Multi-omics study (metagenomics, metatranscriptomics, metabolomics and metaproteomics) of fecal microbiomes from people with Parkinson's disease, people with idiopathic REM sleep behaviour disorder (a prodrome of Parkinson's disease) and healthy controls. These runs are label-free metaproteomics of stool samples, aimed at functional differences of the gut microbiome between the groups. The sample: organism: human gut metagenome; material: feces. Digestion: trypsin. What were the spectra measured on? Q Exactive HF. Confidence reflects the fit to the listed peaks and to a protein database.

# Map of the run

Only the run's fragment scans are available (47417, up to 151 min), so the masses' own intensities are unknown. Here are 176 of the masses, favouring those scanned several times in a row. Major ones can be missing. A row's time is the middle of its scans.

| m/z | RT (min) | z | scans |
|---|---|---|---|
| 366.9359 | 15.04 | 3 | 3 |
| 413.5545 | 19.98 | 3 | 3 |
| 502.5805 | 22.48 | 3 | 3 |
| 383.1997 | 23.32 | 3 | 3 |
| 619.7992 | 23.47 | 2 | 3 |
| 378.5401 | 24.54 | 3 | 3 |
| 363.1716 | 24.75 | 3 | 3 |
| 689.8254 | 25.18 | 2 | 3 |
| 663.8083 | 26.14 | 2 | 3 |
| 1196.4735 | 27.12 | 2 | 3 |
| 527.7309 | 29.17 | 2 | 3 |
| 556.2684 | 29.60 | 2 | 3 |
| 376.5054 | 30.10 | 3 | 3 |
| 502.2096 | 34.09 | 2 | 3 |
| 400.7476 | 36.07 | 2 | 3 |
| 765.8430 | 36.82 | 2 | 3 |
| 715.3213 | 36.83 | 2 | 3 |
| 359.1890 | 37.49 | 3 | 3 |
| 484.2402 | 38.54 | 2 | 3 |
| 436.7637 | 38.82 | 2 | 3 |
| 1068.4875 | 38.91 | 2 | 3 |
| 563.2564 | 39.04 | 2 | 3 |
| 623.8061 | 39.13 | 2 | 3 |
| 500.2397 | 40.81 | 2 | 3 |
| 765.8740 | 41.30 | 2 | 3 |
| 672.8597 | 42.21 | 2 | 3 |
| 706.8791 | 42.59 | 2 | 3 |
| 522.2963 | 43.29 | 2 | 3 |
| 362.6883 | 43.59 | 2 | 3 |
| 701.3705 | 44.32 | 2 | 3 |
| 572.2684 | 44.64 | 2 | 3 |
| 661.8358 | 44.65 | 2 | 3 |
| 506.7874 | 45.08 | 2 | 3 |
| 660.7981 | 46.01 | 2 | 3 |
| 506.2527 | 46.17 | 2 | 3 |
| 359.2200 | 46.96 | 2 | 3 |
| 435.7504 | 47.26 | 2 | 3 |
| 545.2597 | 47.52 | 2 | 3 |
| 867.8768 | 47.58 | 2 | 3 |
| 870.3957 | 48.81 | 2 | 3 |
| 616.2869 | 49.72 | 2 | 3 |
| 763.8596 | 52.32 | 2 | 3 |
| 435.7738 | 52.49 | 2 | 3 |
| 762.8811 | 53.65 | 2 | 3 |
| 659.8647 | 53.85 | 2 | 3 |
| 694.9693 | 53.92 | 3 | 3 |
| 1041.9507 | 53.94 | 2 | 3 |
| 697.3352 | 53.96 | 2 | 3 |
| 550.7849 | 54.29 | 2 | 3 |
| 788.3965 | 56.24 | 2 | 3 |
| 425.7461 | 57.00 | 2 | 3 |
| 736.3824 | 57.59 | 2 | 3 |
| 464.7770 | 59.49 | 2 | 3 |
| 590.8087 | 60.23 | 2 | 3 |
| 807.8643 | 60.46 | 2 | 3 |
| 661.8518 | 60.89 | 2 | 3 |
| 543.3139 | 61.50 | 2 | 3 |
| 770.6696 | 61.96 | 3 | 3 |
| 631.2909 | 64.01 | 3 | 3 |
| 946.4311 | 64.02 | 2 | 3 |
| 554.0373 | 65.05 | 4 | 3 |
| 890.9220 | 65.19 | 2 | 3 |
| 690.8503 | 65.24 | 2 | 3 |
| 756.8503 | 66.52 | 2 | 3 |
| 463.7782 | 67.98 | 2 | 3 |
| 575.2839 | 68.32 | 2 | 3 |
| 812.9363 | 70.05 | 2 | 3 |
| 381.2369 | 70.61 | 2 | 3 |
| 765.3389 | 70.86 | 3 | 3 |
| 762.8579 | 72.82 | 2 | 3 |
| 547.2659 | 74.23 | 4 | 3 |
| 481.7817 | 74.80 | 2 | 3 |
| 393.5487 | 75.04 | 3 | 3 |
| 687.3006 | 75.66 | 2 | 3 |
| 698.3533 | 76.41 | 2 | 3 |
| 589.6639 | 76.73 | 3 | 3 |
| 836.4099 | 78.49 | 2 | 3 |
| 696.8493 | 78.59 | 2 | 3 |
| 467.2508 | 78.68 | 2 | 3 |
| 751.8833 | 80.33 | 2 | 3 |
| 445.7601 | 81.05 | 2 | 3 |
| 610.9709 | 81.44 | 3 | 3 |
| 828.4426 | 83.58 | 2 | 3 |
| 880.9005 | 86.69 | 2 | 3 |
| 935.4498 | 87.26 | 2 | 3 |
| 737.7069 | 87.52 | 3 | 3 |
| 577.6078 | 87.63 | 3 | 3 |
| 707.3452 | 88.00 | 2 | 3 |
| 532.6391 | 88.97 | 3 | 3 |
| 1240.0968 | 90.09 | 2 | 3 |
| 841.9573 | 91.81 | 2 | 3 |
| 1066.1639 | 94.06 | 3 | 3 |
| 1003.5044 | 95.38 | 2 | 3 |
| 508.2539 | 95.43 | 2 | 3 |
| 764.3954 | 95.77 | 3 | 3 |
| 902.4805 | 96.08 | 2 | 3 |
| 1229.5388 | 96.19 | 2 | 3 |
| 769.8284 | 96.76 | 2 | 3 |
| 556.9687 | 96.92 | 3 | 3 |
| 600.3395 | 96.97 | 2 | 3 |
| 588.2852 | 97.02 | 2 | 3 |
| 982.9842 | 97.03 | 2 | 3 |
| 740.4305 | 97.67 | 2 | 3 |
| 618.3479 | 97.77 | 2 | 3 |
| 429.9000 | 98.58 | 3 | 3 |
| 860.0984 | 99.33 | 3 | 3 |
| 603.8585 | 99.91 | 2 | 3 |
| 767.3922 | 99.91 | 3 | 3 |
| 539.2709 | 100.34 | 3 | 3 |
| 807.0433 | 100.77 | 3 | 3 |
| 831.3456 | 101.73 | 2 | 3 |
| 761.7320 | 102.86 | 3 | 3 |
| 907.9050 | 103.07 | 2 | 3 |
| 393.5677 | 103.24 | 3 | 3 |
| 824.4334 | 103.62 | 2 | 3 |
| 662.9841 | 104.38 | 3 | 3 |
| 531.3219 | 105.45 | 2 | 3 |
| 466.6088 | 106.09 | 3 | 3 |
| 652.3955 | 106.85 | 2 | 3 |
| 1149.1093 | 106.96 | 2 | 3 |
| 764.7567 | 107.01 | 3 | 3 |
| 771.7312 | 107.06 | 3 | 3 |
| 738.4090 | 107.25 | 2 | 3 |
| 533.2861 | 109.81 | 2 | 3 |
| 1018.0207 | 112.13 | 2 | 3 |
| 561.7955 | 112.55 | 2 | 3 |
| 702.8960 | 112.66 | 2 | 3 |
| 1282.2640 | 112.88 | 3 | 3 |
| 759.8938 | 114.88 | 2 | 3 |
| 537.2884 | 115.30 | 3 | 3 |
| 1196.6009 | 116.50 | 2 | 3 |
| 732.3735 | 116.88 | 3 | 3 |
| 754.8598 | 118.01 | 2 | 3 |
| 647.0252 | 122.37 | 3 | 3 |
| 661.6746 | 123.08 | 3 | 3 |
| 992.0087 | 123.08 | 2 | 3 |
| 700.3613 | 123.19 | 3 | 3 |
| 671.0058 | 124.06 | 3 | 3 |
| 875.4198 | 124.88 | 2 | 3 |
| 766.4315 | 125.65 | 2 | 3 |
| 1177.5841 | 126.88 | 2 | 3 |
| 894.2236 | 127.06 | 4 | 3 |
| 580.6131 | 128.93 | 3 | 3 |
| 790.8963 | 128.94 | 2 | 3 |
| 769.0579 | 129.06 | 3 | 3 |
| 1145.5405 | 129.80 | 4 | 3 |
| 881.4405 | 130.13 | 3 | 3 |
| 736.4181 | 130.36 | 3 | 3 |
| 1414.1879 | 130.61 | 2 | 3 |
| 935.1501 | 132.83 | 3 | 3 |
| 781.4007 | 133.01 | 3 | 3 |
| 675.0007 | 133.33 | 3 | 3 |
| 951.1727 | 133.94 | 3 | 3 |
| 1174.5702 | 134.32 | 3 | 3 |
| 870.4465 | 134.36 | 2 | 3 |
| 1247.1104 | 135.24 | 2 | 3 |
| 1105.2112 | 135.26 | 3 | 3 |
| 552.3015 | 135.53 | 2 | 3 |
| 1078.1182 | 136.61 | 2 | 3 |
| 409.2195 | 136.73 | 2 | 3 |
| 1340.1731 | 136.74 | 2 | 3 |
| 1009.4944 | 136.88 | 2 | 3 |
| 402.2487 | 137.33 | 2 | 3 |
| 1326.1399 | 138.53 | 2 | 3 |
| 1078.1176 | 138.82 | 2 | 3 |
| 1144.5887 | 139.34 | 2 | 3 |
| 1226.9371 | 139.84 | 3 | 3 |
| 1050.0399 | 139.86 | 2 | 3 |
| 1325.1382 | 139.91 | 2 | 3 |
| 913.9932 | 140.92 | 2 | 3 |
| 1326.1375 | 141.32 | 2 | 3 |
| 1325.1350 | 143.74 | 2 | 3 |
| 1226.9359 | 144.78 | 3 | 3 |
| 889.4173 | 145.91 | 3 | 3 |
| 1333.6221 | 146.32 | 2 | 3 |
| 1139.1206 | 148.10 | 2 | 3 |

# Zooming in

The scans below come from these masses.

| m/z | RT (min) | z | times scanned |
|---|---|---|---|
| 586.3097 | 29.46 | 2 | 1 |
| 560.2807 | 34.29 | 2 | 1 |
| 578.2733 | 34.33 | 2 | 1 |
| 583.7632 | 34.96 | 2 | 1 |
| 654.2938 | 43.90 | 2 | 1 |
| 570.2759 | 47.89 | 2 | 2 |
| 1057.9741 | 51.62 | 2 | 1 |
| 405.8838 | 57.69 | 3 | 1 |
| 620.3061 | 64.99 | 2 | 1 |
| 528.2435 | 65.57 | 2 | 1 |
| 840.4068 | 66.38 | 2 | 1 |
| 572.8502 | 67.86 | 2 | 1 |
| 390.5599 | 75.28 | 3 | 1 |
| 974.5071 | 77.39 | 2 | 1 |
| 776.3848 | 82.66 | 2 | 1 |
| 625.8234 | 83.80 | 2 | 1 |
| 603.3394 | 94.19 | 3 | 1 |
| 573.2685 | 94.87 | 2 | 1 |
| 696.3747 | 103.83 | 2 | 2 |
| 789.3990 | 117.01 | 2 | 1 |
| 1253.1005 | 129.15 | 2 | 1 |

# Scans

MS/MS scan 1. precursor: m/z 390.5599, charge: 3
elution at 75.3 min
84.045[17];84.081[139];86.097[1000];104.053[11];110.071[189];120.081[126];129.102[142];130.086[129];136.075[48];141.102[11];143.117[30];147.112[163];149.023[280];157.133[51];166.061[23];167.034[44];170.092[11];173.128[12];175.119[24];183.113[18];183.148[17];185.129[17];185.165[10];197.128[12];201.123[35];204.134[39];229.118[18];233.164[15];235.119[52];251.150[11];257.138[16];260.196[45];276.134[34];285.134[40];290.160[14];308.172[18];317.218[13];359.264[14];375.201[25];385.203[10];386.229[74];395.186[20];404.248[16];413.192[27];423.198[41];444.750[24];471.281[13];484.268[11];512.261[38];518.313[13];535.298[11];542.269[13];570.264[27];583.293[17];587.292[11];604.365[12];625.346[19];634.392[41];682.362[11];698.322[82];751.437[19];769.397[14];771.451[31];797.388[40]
Labelled peaks:
m/z 147.112: y1 +K
m/z 204.134: y2 +G
m/z 317.218: y3 +L
m/z 404.248: y4 +S
m/z 604.365: y6 +SI
m/z 751.437: y7 +F
m/z 444.750: y8++ +H
m/z 185.129: b2 +LA
m/z 129.102: y1-H2O
m/z 130.086: y1-NH3
m/z 484.268: y9-H2O++
m/z 157.133: a2
m/z 173.128: SI-CO internal
m/z 183.113: SI-H2O internal
m/z 201.123: SI internal
m/z 235.119: PH internal
m/z 257.138: HF-CO internal
m/z 285.134: HF internal
m/z 84.081: immonium K-NH3
m/z 86.097: immonium L/I
m/z 110.071: immonium H
m/z 120.081: immonium F
Top hit: LAPHFSISLGK (0.99)

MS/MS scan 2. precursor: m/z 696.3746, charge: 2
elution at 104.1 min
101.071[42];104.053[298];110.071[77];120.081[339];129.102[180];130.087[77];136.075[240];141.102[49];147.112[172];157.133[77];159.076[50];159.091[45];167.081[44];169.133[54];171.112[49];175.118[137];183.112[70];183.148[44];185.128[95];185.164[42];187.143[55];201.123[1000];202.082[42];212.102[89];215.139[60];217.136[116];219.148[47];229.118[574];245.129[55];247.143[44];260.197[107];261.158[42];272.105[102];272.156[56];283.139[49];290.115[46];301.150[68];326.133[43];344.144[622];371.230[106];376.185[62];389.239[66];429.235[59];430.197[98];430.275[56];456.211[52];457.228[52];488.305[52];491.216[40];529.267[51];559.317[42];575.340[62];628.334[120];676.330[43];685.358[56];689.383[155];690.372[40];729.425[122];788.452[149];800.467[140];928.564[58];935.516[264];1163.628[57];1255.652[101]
Labelled peaks:
m/z 147.112: y1 +K
m/z 260.197: y2 +I
m/z 389.239: y3 +E
m/z 488.305: y4 +V
m/z 575.340: y5 +S
m/z 689.383: y6 +N
m/z 788.452: y7 +V
m/z 935.516: y8 +F
m/z 1163.628: y10 +DI
m/z 229.118: b2 +DL
m/z 344.144: b3 +D
m/z 457.228: b4 +I
m/z 129.102: y1-H2O
m/z 130.087: y1-NH3
m/z 371.230: y3-H2O
m/z 326.133: b3-H2O
m/z 685.358: b6-H2O
m/z 201.123: a2
m/z 429.235: a4
m/z 202.082: NS internal
m/z 219.148: FV-CO internal
m/z 247.143: FV internal
m/z 261.158: IF internal
m/z 283.139: VNS-H2O internal
m/z 301.150: VNS internal
m/z 376.185: DIF internal
m/z 120.081: immonium F
Top hit: DLDIFVNSVEIK (0.99)

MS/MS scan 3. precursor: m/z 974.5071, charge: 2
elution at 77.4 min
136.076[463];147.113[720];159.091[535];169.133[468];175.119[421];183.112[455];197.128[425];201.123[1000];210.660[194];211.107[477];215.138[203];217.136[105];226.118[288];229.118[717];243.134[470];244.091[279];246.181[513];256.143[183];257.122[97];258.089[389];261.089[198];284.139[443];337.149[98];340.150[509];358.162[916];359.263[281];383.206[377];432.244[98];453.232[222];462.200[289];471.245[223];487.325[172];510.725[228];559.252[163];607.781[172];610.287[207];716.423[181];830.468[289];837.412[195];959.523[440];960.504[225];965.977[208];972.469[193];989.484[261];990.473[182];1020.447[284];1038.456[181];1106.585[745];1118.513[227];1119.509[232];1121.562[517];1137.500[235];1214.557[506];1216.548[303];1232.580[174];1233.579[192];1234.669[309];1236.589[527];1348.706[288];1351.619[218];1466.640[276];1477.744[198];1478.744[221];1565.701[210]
Labelled peaks:
m/z 147.113: y1 +K
m/z 246.181: y2 +V
m/z 359.263: y3 +L
m/z 487.325: y4 +Q
m/z 716.423: y7 +TGA
m/z 830.468: y8 +N
m/z 959.523: y9 +E
m/z 1106.585: y10 +F
m/z 1234.669: y11 +K
m/z 1348.706: y12 +N
m/z 1477.744: y13 +E
m/z 229.118: b2 +EV
m/z 358.162: b3 +E
m/z 471.245: b4 +L
m/z 989.484: b8
m/z 1232.580: b10 +EN
m/z 211.107: b2-H2O
m/z 340.150: b3-H2O
m/z 453.232: b4-H2O
m/z 972.469: b8-NH3
m/z 1214.557: b10-H2O
m/z 607.781: b10-H2O++
m/z 201.123: a2
m/z 965.977: precursor-NH3++
m/z 215.138: EL-CO internal
m/z 243.134: EL internal
m/z 244.091: EN internal
m/z 257.122: GAQ internal
m/z 1233.579: b10 13C
m/z 1478.744: y13 13C
Top hit: EVELENKFENTGAQLVK (0.99)

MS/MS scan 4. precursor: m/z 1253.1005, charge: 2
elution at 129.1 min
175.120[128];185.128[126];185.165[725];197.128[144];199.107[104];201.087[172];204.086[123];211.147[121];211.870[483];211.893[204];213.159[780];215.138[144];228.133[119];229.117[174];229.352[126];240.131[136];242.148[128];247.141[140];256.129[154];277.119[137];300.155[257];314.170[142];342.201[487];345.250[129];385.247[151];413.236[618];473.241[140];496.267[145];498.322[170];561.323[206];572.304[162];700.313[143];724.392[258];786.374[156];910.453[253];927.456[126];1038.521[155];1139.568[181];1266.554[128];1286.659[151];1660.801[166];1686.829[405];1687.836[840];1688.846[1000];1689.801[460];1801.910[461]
Labelled peaks:
m/z 345.250: y3 +VVK
m/z 561.323: y5 +TD
m/z 724.392: y6 +Y
m/z 910.453: y7 +W
m/z 1038.521: y8 +Q
m/z 1139.568: y9 +T
m/z 1286.659: y10 +F
m/z 213.159: b2 +LV
m/z 342.201: b3 +E
m/z 413.236: b4 +A
m/z 185.165: a2
m/z 300.155: VEA internal
m/z 314.170: EAI internal
Top hit: LVEAITSMEEDFTQWYTDVVK picked at isotope +1 (0.99)

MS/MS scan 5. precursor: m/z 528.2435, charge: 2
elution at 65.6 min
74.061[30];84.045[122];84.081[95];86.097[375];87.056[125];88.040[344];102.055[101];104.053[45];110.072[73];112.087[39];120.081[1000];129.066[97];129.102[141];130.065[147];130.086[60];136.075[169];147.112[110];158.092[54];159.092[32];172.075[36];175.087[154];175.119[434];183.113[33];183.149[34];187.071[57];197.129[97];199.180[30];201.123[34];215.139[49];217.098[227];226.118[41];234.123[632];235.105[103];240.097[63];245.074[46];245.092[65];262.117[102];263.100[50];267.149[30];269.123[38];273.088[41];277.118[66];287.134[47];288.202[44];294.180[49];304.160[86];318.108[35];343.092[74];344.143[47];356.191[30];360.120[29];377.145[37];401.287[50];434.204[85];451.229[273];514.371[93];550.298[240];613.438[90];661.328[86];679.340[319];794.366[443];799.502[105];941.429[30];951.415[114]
Labelled peaks:
m/z 175.119: y1 +R
m/z 304.160: y2 +E
m/z 451.229: y3 +F
m/z 550.298: y4 +V
m/z 679.340: y5 +E
m/z 794.366: y6 +D
m/z 941.429: y7 +F
m/z 262.117: b2 +NF
m/z 377.145: b3 +D
m/z 158.092: y1-NH3
m/z 287.134: y2-NH3
m/z 434.204: y3-NH3
m/z 661.328: y5-H2O
m/z 245.092: b2-NH3
m/z 360.120: b3-NH3
m/z 87.056: a1
m/z 234.123: a2
m/z 235.105: FD-CO internal
m/z 245.074: DE internal
m/z 263.100: FD internal
m/z 277.118: FE internal
m/z 344.143: DEV internal
m/z 84.045: immonium E-H2O
m/z 88.040: immonium D
m/z 102.055: immonium E
m/z 112.087: immonium R-NH3
m/z 120.081: immonium F
Top hit: NFDEVFER (0.99)

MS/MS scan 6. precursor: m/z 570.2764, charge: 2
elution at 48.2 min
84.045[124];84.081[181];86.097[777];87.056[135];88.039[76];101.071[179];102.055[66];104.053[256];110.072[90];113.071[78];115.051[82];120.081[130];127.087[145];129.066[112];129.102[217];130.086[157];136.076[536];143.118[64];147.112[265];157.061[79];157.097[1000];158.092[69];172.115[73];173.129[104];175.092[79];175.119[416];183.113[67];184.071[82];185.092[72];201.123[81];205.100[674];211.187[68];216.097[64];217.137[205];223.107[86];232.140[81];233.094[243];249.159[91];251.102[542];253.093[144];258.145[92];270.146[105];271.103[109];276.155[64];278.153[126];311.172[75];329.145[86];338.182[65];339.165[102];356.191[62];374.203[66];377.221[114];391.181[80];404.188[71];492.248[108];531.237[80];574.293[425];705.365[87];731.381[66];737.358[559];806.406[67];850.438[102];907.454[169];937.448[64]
Labelled peaks:
m/z 147.112: y1 +K
m/z 278.153: y2 +M
m/z 377.221: y3 +V
m/z 492.248: y4 +D
m/z 705.365: y6 +NV
m/z 806.406: y7 +T
m/z 907.454: y8 +T
m/z 233.094: b2 +TM
m/z 129.102: y1-H2O
m/z 130.086: y1-NH3
m/z 574.293: y5-NH3
m/z 205.100: a2
m/z 329.145: NVD internal
m/z 84.081: immonium K-NH3
m/z 87.056: immonium N
m/z 88.039: immonium D
m/z 104.053: immonium M
Top hit: TMTTNVDVMK (0.99)

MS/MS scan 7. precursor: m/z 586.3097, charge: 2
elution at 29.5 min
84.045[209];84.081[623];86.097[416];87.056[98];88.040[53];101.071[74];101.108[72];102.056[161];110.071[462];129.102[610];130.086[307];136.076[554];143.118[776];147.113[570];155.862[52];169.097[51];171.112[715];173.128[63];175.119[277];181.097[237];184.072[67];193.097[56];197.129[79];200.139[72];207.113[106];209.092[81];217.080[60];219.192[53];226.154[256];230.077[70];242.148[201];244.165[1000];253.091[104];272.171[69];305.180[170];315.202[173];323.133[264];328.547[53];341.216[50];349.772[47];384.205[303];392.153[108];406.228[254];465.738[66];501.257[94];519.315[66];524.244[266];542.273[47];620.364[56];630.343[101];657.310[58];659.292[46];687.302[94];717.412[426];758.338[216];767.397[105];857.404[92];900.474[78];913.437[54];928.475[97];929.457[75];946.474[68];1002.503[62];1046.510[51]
Labelled peaks:
m/z 147.113: y1 +K
m/z 244.165: y2 +P
m/z 315.202: y3 +A
m/z 630.343: y6 +DTV
m/z 767.397: y7 +H
m/z 384.205: y7++
m/z 465.738: y8++ +Y
m/z 501.257: y9++ +A
m/z 171.112: b2 +AV
m/z 242.148: b3 +A
m/z 542.273: b5 +YH
m/z 657.310: b6 +D
m/z 758.338: b7 +T
m/z 857.404: b8 +V
m/z 129.102: y1-H2O
m/z 130.086: y1-NH3
m/z 226.154: y2-H2O
m/z 913.437: y8-NH3
m/z 143.118: a2
m/z 169.097: AP internal
m/z 217.080: DT internal
m/z 253.091: HD internal
m/z 84.081: immonium K-NH3
m/z 88.040: immonium D
m/z 101.108: immonium K
m/z 110.071: immonium H
m/z 136.076: immonium Y
Top hit: AVAYHDTVAPK (0.99)

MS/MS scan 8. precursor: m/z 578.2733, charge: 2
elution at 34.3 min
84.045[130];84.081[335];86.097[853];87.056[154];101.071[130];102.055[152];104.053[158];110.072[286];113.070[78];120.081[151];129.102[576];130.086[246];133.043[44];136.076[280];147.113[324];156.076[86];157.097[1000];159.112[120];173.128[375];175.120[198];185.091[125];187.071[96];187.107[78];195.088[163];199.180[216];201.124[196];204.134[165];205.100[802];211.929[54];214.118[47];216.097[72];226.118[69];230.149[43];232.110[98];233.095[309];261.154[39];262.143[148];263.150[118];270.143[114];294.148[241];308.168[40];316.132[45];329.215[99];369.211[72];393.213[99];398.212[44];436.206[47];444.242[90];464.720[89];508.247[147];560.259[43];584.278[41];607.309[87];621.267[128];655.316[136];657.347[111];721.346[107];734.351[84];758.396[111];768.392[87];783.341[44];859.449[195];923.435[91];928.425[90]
Against scan 6, this peptide measures about 15.99 Da heavier. Shared peaks include scan 6's b2 and y1. Moved by the same mass: that scan's y2 to 294.148, y3 to 393.213, y4 to 508.247, y6 to 721.346, y8 to 923.435.
Labelled peaks:
m/z 147.113: y1 +K
m/z 294.148: y2 +M(+15.99)
m/z 393.213: y3 +V
m/z 508.247: y4 +D
m/z 607.309: y5 +V
m/z 721.346: y6 +N
m/z 923.435: y8 +TT
m/z 233.095: b2 +TM
m/z 129.102: y1-H2O
m/z 130.086: y1-NH3
m/z 230.149: y2-CH4SO
m/z 329.215: y3-CH4SO
m/z 444.242: y4-CH4SO
m/z 758.396: y7-CH4SO
m/z 859.449: y8-CH4SO
m/z 316.132: b3-H2O
m/z 205.100: a2
m/z 84.081: immonium K-NH3
m/z 87.056: immonium N
m/z 104.053: immonium M
Top hit: TMTTNVDVM(+15.99)K (0.99)

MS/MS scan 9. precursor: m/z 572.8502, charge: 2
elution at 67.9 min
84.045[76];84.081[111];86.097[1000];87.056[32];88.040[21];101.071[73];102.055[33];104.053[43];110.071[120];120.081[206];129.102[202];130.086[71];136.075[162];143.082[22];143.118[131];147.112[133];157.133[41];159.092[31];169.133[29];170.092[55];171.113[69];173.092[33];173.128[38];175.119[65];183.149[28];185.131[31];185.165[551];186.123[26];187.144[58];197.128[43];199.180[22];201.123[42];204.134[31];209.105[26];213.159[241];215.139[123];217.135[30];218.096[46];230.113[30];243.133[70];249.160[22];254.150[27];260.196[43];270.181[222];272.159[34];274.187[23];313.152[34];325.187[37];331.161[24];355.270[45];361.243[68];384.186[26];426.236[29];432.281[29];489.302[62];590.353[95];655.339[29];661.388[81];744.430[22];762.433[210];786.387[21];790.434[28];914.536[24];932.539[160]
Labelled peaks:
m/z 147.112: y1 +K
m/z 260.196: y2 +L
m/z 361.243: y3 +T
m/z 432.281: y4 +A
m/z 489.302: y5 +G
m/z 590.353: y6 +T
m/z 661.388: y7 +A
m/z 762.433: y8 +T
m/z 932.539: y10 +GI
m/z 213.159: b2 +VL
m/z 270.181: b3 +G
m/z 129.102: y1-H2O
m/z 130.086: y1-NH3
m/z 744.430: y8-H2O
m/z 914.536: y10-H2O
m/z 185.165: a2
m/z 143.118: LG-CO internal
m/z 171.113: LG internal
m/z 173.092: TA internal
m/z 187.144: IT-CO internal
m/z 197.128: IT-H2O internal
m/z 215.139: IT internal
m/z 230.113: ATG internal
m/z 254.150: GIT-H2O internal
m/z 272.159: GIT internal
m/z 331.161: TATG internal
m/z 84.081: immonium K-NH3
m/z 86.097: immonium L/I
Top hit: VLGITATGATLK (0.99)

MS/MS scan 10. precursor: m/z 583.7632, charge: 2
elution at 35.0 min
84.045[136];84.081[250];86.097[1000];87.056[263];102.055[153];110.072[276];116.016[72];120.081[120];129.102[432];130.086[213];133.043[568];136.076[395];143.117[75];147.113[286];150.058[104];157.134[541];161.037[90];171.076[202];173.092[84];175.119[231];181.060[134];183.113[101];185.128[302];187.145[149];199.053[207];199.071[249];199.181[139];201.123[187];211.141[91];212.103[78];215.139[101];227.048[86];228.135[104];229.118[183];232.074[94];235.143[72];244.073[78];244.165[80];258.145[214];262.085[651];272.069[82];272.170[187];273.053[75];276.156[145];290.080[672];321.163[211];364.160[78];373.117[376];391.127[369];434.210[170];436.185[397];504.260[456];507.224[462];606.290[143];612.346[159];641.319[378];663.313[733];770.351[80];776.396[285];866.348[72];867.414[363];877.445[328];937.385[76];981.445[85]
Labelled peaks:
m/z 147.113: y1 +K
m/z 276.156: y2 +E
m/z 436.185: y3 +C(+57.02)
m/z 507.224: y4 +A
m/z 606.290: y5 +V
m/z 663.313: y6 +G
m/z 776.396: y7 +L
m/z 877.445: y8 +T
m/z 290.080: b2 +C(+57.02)E
m/z 391.127: b3 +T
m/z 129.102: y1-H2O
m/z 130.086: y1-NH3
m/z 258.145: y2-H2O
m/z 272.069: b2-H2O
m/z 373.117: b3-H2O
m/z 133.043: a1
m/z 262.085: a2
m/z 187.145: TL-CO internal
m/z 215.139: TL internal
m/z 228.135: GVA internal
m/z 232.074: AC(+57.02) internal
m/z 84.045: immonium E-H2O
m/z 84.081: immonium K-NH3
m/z 86.097: immonium L/I
m/z 102.055: immonium E
Top hit: C(+57.02)ETLGVAC(+57.02)EK (0.99)

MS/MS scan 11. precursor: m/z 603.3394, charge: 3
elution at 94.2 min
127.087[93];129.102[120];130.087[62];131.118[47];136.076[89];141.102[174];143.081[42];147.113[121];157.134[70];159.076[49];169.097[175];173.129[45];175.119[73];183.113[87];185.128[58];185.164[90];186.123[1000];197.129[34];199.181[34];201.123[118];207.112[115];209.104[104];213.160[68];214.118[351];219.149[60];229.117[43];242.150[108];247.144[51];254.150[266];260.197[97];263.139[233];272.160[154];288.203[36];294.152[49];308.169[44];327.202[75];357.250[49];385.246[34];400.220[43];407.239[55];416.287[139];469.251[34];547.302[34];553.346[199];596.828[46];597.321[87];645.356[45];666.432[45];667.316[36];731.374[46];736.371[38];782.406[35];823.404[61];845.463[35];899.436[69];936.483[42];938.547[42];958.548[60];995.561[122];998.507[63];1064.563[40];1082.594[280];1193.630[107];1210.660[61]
Labelled peaks:
m/z 147.113: y1 +K
m/z 260.197: y2 +L
m/z 416.287: y4 +GV
m/z 553.346: y5 +H
m/z 666.432: y6 +I
m/z 938.547: y9 +GNT
m/z 995.561: y10 +G
m/z 1082.594: y11 +S
m/z 1210.660: y12 +Q
m/z 214.118: b2 +NV
m/z 327.202: b3 +L
m/z 129.102: y1-H2O
m/z 130.087: y1-NH3
m/z 1193.630: y12-NH3
m/z 596.828: y12-H2O++
m/z 597.321: y12-NH3++
m/z 186.123: a2
m/z 157.134: AL-CO internal
m/z 159.076: SA internal
m/z 173.129: LS-CO internal
m/z 183.113: LS-H2O internal
m/z 185.128: AL internal
m/z 185.164: VL-CO internal
m/z 201.123: LS internal
m/z 213.160: VL internal
m/z 242.150: LQ internal
m/z 254.150: LSA-H2O internal
m/z 272.160: LSA internal
m/z 308.169: IHG internal
m/z 385.246: LSAL internal
m/z 400.220: SALQ internal
m/z 407.239: IHGV internal
Top hit: NVLSALQSGGNTIHGVLK (0.65) or NVISALQSGGNTIHGVLK (0.35)
These differ only by I and L, which have the same mass.

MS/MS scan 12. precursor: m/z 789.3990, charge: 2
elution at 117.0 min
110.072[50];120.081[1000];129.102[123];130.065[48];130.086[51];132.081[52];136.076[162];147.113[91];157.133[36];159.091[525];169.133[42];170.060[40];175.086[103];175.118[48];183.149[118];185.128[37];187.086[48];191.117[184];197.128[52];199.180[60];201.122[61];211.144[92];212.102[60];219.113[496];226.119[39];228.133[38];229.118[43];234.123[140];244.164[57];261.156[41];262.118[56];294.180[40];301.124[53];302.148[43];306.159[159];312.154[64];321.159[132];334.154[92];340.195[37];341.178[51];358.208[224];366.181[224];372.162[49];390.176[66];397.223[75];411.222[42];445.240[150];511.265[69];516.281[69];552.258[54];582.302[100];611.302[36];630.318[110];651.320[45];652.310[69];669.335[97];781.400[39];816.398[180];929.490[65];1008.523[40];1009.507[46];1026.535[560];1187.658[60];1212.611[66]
Labelled peaks:
m/z 147.113: y1 +K
m/z 261.156: y2 +N
m/z 358.208: y3 +P
m/z 445.240: y4 +S
m/z 516.281: y5 +A
m/z 630.318: y6 +N
m/z 816.398: y7 +W
m/z 929.490: y8 +I
m/z 1026.535: y9 +P
m/z 1212.611: y10 +W
m/z 219.113: b2 +FA
m/z 366.181: b3 +F
m/z 552.258: b4 +W
m/z 129.102: y1-H2O
m/z 130.086: y1-NH3
m/z 340.195: y3-H2O
m/z 341.178: y3-NH3
m/z 1008.523: y9-H2O
m/z 1009.507: y9-NH3
m/z 191.117: a2
m/z 183.149: PI-CO internal
m/z 211.144: PI internal
m/z 212.102: PN internal
m/z 306.159: FW-CO internal
m/z 334.154: FW internal
m/z 397.223: WPI internal
m/z 511.265: PIWN internal
m/z 582.302: PIWNA internal
m/z 669.335: PIWNAS internal
m/z 120.081: immonium F
m/z 159.091: immonium W
Top hit: FAFWPIWNASPNK (0.99)

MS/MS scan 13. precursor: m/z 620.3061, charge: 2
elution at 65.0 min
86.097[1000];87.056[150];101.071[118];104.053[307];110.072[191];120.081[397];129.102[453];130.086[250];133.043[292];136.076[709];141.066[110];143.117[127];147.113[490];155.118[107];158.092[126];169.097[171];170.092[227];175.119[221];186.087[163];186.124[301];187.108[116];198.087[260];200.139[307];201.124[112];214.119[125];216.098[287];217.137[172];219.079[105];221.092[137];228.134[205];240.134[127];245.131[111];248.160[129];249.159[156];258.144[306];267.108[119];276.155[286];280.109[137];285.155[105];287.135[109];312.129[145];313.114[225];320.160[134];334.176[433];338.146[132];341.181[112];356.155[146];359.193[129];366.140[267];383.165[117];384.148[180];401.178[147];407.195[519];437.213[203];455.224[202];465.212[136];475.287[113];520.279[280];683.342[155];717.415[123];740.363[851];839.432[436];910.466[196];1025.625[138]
Labelled peaks:
m/z 147.113: y1 +K
m/z 276.155: y2 +E
m/z 407.195: y3 +M
m/z 520.279: y4 +L
m/z 683.342: y5 +Y
m/z 740.363: y6 +G
m/z 839.432: y7 +V
m/z 910.466: y8 +A
m/z 216.098: b3 +GGT
m/z 401.178: b5 +NA
m/z 129.102: y1-H2O
m/z 130.086: y1-NH3
m/z 258.144: y2-H2O
m/z 198.087: b3-H2O
m/z 312.129: b4-H2O
m/z 313.114: b4-NH3
m/z 383.165: b5-H2O
m/z 384.148: b5-NH3
m/z 87.056: a2
m/z 158.092: NA-CO internal
m/z 186.087: NA internal
m/z 217.137: LM-CO internal
m/z 221.092: GY internal
m/z 228.134: AVG internal
m/z 245.131: LM internal
m/z 285.155: NAV internal
m/z 287.135: TNA internal
m/z 320.160: VGY internal
m/z 334.176: GYL internal
m/z 465.212: GYLM internal
m/z 86.097: immonium L/I
m/z 104.053: immonium M
m/z 136.076: immonium Y
Top hit: GGTNAVGYLMEK (0.99)

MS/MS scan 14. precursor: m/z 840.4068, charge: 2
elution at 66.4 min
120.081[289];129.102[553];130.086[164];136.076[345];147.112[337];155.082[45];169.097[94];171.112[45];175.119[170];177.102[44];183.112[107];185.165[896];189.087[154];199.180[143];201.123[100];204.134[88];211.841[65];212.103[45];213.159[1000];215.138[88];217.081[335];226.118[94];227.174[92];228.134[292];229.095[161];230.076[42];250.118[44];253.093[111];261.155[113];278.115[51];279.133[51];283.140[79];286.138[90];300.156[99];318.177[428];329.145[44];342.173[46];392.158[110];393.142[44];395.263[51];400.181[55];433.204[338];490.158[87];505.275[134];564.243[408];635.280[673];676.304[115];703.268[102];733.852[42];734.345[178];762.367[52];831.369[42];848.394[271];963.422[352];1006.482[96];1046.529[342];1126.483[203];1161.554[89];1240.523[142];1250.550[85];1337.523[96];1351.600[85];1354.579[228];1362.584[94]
Labelled peaks:
m/z 147.112: y1 +K
m/z 261.155: y2 +N
m/z 318.177: y3 +G
m/z 433.204: y4 +D
m/z 564.243: y5 +M
m/z 635.280: y6 +A
m/z 734.345: y7 +V
m/z 848.394: y8 +N
m/z 963.422: y9 +D
m/z 1126.483: y10 +Y
m/z 1240.523: y11 +N
m/z 1354.579: y12 +N
m/z 213.159: b2 +VL
m/z 129.102: y1-H2O
m/z 130.086: y1-NH3
m/z 831.369: y8-NH3
m/z 185.165: a2
m/z 171.112: VA internal
m/z 199.180: LI-CO internal
m/z 227.174: LI internal
m/z 228.134: IN internal
m/z 229.095: NN internal
m/z 230.076: DN internal
m/z 250.118: NY-CO internal
m/z 278.115: NY internal
m/z 329.145: DNV internal
m/z 392.158: NNY internal
m/z 393.142: NYD internal
m/z 400.181: DNVA internal
m/z 136.076: immonium Y
Top hit: VLINNYDNVAMDGNK (0.99)

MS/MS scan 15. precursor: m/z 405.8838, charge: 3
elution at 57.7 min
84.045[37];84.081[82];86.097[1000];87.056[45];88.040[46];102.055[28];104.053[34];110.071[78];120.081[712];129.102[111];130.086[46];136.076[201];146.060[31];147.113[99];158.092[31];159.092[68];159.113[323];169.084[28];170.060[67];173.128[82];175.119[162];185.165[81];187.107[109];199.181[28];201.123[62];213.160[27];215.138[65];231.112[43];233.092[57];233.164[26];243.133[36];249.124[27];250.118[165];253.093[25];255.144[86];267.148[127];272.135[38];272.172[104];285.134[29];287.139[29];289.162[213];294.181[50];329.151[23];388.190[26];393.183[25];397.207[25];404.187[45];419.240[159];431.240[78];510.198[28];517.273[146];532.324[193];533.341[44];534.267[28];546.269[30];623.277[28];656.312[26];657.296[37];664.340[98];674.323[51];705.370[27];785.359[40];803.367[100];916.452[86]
Labelled peaks:
m/z 147.113: y1 +K
m/z 294.181: y2 +F
m/z 431.240: y3 +H
m/z 546.269: y4 +D
m/z 674.323: y5 +Q
m/z 803.367: y6 +E
m/z 916.452: y7 +L
m/z 201.123: b2 +LS
m/z 129.102: y1-H2O
m/z 130.086: y1-NH3
m/z 656.312: y5-H2O
m/z 657.296: y5-NH3
m/z 329.151: y5-NH3++
m/z 785.359: y6-H2O
m/z 393.183: y6-H2O++
m/z 173.128: a2
m/z 159.113: SV-CO internal
m/z 185.165: VL-CO internal
m/z 187.107: SV internal
m/z 213.160: VL internal
m/z 215.138: LE-CO internal
m/z 243.133: LE internal
m/z 253.093: DH internal
m/z 285.134: HF internal
m/z 510.198: EQDH internal
m/z 84.045: immonium E-H2O
m/z 84.081: immonium K-NH3
m/z 86.097: immonium L/I
m/z 88.040: immonium D
m/z 102.055: immonium E
m/z 110.071: immonium H
m/z 120.081: immonium F
Top hit: LSVLEQDHFK (0.99)

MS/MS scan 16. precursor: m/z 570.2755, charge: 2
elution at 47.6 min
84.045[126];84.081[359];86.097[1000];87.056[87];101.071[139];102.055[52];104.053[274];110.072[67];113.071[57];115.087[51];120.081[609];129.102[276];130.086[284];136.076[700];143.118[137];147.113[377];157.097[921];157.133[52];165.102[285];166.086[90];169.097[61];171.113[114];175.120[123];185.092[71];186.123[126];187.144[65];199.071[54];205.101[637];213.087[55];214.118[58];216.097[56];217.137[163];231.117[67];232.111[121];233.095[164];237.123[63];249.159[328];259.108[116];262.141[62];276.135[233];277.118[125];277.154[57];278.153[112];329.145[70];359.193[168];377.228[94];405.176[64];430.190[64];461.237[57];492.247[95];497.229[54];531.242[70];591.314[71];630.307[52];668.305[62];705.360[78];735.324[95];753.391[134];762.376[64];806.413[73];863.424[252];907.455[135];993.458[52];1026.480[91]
Same precursor as scan 6. Shared peaks include that scan's b2, y1, y2, y3, y4, y6, y7 and y8.
Labelled peaks:
m/z 147.113: y1 +K
m/z 278.153: y2 +M
m/z 377.228: y3 +V
m/z 492.247: y4 +D
m/z 591.314: y5 +V
m/z 705.360: y6 +N
m/z 806.413: y7 +T
m/z 907.455: y8 +T
m/z 233.095: b2 +TM
m/z 993.458: b9
m/z 129.102: y1-H2O
m/z 130.086: y1-NH3
m/z 205.101: a2
m/z 329.145: NVD internal
m/z 430.190: TNVD internal
m/z 84.081: immonium K-NH3
m/z 87.056: immonium N
m/z 104.053: immonium M
Top hit: TMTTNVDVMK (0.99)

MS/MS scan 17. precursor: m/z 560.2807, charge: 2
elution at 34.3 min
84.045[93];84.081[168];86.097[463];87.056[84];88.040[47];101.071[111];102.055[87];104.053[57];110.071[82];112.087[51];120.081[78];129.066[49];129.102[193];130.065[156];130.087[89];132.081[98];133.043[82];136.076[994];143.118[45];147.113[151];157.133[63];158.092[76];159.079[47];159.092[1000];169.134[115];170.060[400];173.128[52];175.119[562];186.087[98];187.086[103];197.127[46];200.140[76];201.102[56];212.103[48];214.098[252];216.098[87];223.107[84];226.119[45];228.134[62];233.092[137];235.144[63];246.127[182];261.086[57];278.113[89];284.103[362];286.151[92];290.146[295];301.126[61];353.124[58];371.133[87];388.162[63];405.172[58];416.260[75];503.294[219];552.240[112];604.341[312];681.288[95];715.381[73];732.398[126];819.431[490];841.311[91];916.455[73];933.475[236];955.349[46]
Labelled peaks:
m/z 175.119: y1 +R
m/z 416.260: y3 +IQ
m/z 503.294: y4 +S
m/z 604.341: y5 +T
m/z 732.398: y6 +Q
m/z 819.431: y7 +S
m/z 933.475: y8 +N
m/z 301.126: b2 +WN
m/z 388.162: b3 +S
m/z 158.092: y1-NH3
m/z 286.151: y2-NH3
m/z 916.455: y8-NH3
m/z 284.103: b2-NH3
m/z 371.133: b3-NH3
m/z 216.098: SQ internal
m/z 84.045: immonium Q-NH3
m/z 86.097: immonium L/I
m/z 87.056: immonium N
m/z 101.071: immonium Q
m/z 112.087: immonium R-NH3
m/z 159.092: immonium W
Top hit: WNSQTSIQR (0.99)

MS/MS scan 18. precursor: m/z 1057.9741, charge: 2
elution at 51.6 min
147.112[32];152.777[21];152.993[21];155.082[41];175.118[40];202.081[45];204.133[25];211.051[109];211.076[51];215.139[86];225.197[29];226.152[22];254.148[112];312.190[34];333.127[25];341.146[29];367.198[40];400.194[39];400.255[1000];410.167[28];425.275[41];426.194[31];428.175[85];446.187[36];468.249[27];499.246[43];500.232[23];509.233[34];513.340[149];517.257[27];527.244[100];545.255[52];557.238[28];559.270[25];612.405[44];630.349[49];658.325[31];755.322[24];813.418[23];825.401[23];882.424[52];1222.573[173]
Labelled peaks: no assignments
Top hit: unassigned

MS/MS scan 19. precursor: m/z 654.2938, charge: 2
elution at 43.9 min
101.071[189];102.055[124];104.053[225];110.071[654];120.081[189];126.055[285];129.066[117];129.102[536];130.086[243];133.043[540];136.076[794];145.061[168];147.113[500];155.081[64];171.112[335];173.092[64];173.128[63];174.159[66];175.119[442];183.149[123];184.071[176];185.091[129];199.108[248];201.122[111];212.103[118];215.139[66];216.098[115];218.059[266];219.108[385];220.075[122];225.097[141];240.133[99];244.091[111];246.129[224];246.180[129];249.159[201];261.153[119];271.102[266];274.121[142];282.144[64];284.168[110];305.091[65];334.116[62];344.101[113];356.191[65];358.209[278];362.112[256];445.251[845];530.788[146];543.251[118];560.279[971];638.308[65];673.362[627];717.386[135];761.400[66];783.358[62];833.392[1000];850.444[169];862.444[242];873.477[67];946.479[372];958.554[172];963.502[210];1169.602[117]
Labelled peaks:
m/z 175.119: y1 +R
m/z 445.251: y5
m/z 560.279: y6 +N(+0.98)
m/z 673.362: y7 +L
m/z 833.392: y8 +C(+57.02)
m/z 946.479: y9 +I
m/z 145.061: b2 +GS
m/z 362.112: b4 +GC(+57.02)
m/z 543.251: y6-NH3
m/z 184.071: b3-H2O
m/z 344.101: b4-H2O
m/z 334.116: a4
m/z 244.091: N(+0.98)GA internal
m/z 305.091: SGC(+57.02) internal
m/z 133.043: immonium C(cam)
Top hit: GSGC(+57.02)IC(+57.02)LN(+0.98)GAAAR (0.99)

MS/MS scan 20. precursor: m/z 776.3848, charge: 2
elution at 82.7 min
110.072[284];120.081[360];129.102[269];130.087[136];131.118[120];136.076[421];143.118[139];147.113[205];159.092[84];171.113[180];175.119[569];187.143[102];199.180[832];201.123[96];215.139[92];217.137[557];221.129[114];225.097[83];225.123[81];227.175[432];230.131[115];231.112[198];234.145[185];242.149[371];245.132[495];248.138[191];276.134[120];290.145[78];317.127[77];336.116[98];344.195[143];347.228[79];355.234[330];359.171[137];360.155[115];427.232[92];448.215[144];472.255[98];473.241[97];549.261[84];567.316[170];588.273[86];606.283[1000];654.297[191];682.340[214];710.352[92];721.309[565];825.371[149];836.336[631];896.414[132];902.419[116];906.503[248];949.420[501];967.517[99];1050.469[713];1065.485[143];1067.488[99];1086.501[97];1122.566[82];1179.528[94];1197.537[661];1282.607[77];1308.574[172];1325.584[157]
Labelled peaks:
m/z 175.119: y1 +R
m/z 290.145: y2 +D
m/z 448.215: y4 +GT
m/z 549.261: y5 +T
m/z 606.283: y6 +G
m/z 721.309: y7 +D
m/z 836.336: y8 +D
m/z 949.420: y9 +L
m/z 1050.469: y10 +T
m/z 1197.537: y11 +F
m/z 1325.584: y12 +Q
m/z 227.175: b2 +LL
m/z 355.234: b3 +Q
m/z 588.273: y6-H2O
m/z 1179.528: y11-H2O
m/z 1308.574: y12-NH3
m/z 654.297: y12-H2O++
m/z 199.180: a2
m/z 187.143: TL-CO internal
m/z 215.139: TL internal
m/z 242.149: LQ internal
m/z 248.138: QF-CO internal
m/z 276.134: QF internal
m/z 120.081: immonium F
Top hit: LLQFTLDDGTGTDR (0.99)

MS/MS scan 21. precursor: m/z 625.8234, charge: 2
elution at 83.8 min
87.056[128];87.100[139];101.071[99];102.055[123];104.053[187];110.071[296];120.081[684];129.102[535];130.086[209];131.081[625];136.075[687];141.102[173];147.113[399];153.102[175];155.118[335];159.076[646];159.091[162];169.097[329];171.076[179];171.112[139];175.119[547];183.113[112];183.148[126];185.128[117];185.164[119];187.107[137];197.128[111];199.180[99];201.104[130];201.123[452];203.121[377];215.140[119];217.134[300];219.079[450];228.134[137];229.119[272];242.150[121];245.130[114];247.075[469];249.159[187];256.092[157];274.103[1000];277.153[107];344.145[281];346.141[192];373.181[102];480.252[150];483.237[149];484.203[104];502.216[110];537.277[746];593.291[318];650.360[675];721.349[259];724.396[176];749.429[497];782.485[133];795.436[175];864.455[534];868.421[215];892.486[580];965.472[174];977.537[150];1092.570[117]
Labelled peaks:
m/z 175.119: y1 +R
m/z 480.252: y4 +GTF
m/z 537.277: y5 +G
m/z 650.360: y6 +L
m/z 749.429: y7 +V
m/z 864.455: y8 +D
m/z 977.537: y9 +L
m/z 1092.570: y10 +D
m/z 159.076: b2 +SA
m/z 274.103: b3 +D
m/z 502.216: b5 +LD
m/z 256.092: b3-H2O
m/z 484.203: b5-H2O
m/z 131.081: a2
m/z 228.134: LGG internal
m/z 344.145: DLD internal
m/z 120.081: immonium F
Top hit: SADLDVLGGTFR (0.99)

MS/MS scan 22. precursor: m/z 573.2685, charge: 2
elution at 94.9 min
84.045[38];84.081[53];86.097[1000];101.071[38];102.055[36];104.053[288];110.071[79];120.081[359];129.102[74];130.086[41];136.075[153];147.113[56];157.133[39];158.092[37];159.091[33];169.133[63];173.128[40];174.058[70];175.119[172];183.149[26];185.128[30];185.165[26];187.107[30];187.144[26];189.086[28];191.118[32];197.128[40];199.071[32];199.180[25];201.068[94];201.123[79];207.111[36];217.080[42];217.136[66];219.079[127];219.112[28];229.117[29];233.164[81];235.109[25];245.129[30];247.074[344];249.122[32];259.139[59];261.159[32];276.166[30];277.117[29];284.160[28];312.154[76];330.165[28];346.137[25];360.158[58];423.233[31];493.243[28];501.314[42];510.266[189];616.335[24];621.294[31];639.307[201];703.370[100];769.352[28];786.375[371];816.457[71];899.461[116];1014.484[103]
Labelled peaks:
m/z 175.119: y1 +R
m/z 276.166: y2 +T
m/z 423.233: y3 +F
m/z 510.266: y4 +S
m/z 639.307: y5 +E
m/z 786.375: y6 +F
m/z 899.461: y7 +I
m/z 1014.484: y8 +D
m/z 247.074: b2 +MD
m/z 360.158: b3 +I
m/z 158.092: y1-NH3
m/z 259.139: y2-NH3
m/z 493.243: y4-NH3
m/z 621.294: y5-H2O
m/z 769.352: y6-NH3
m/z 219.079: a2
m/z 189.086: ES-CO internal
m/z 199.071: ES-H2O internal
m/z 201.123: DI-CO internal
m/z 207.111: SF-CO internal
m/z 217.080: ES internal
m/z 229.117: DI internal
m/z 233.164: IF-CO internal
m/z 235.109: SF internal
m/z 249.122: FT internal
m/z 261.159: IF internal
m/z 277.117: FE internal
m/z 84.045: immonium E-H2O
m/z 86.097: immonium L/I
m/z 102.055: immonium E
m/z 104.053: immonium M
m/z 120.081: immonium F
Top hit: MDIFESFTR (0.99)

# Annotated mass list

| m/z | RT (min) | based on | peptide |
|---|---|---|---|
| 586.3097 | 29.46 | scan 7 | AVAYHDTVAPK |
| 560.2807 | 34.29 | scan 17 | WNSQTSIQR |
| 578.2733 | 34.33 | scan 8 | TMTTNVDVM(+15.99)K |
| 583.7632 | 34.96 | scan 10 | C(+57.02)ETLGVAC(+57.02)EK |
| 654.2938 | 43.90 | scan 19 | GSGC(+57.02)IC(+57.02)LN(+0.98)GAAAR |
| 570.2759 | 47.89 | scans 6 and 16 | TMTTNVDVMK |
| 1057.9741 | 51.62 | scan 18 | not assigned |
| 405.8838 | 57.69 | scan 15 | LSVLEQDHFK |
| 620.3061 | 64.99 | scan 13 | GGTNAVGYLMEK |
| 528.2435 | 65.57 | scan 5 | NFDEVFER |
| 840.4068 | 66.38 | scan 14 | VLINNYDNVAMDGNK |
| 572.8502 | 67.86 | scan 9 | VLGITATGATLK |
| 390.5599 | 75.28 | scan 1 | LAPHFSISLGK |
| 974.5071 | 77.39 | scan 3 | EVELENKFENTGAQLVK |
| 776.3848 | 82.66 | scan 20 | LLQFTLDDGTGTDR |
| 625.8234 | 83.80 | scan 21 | SADLDVLGGTFR |
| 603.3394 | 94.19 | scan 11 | NVLSALQSGGNTIHGVLK (I or L uncertain) |
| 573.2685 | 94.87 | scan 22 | MDIFESFTR |
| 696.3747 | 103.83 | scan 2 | DLDIFVNSVEIK |
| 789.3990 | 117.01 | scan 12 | FAFWPIWNASPNK |
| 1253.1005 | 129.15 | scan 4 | LVEAITSMEEDFTQWYTDVVK picked at isotope +1 |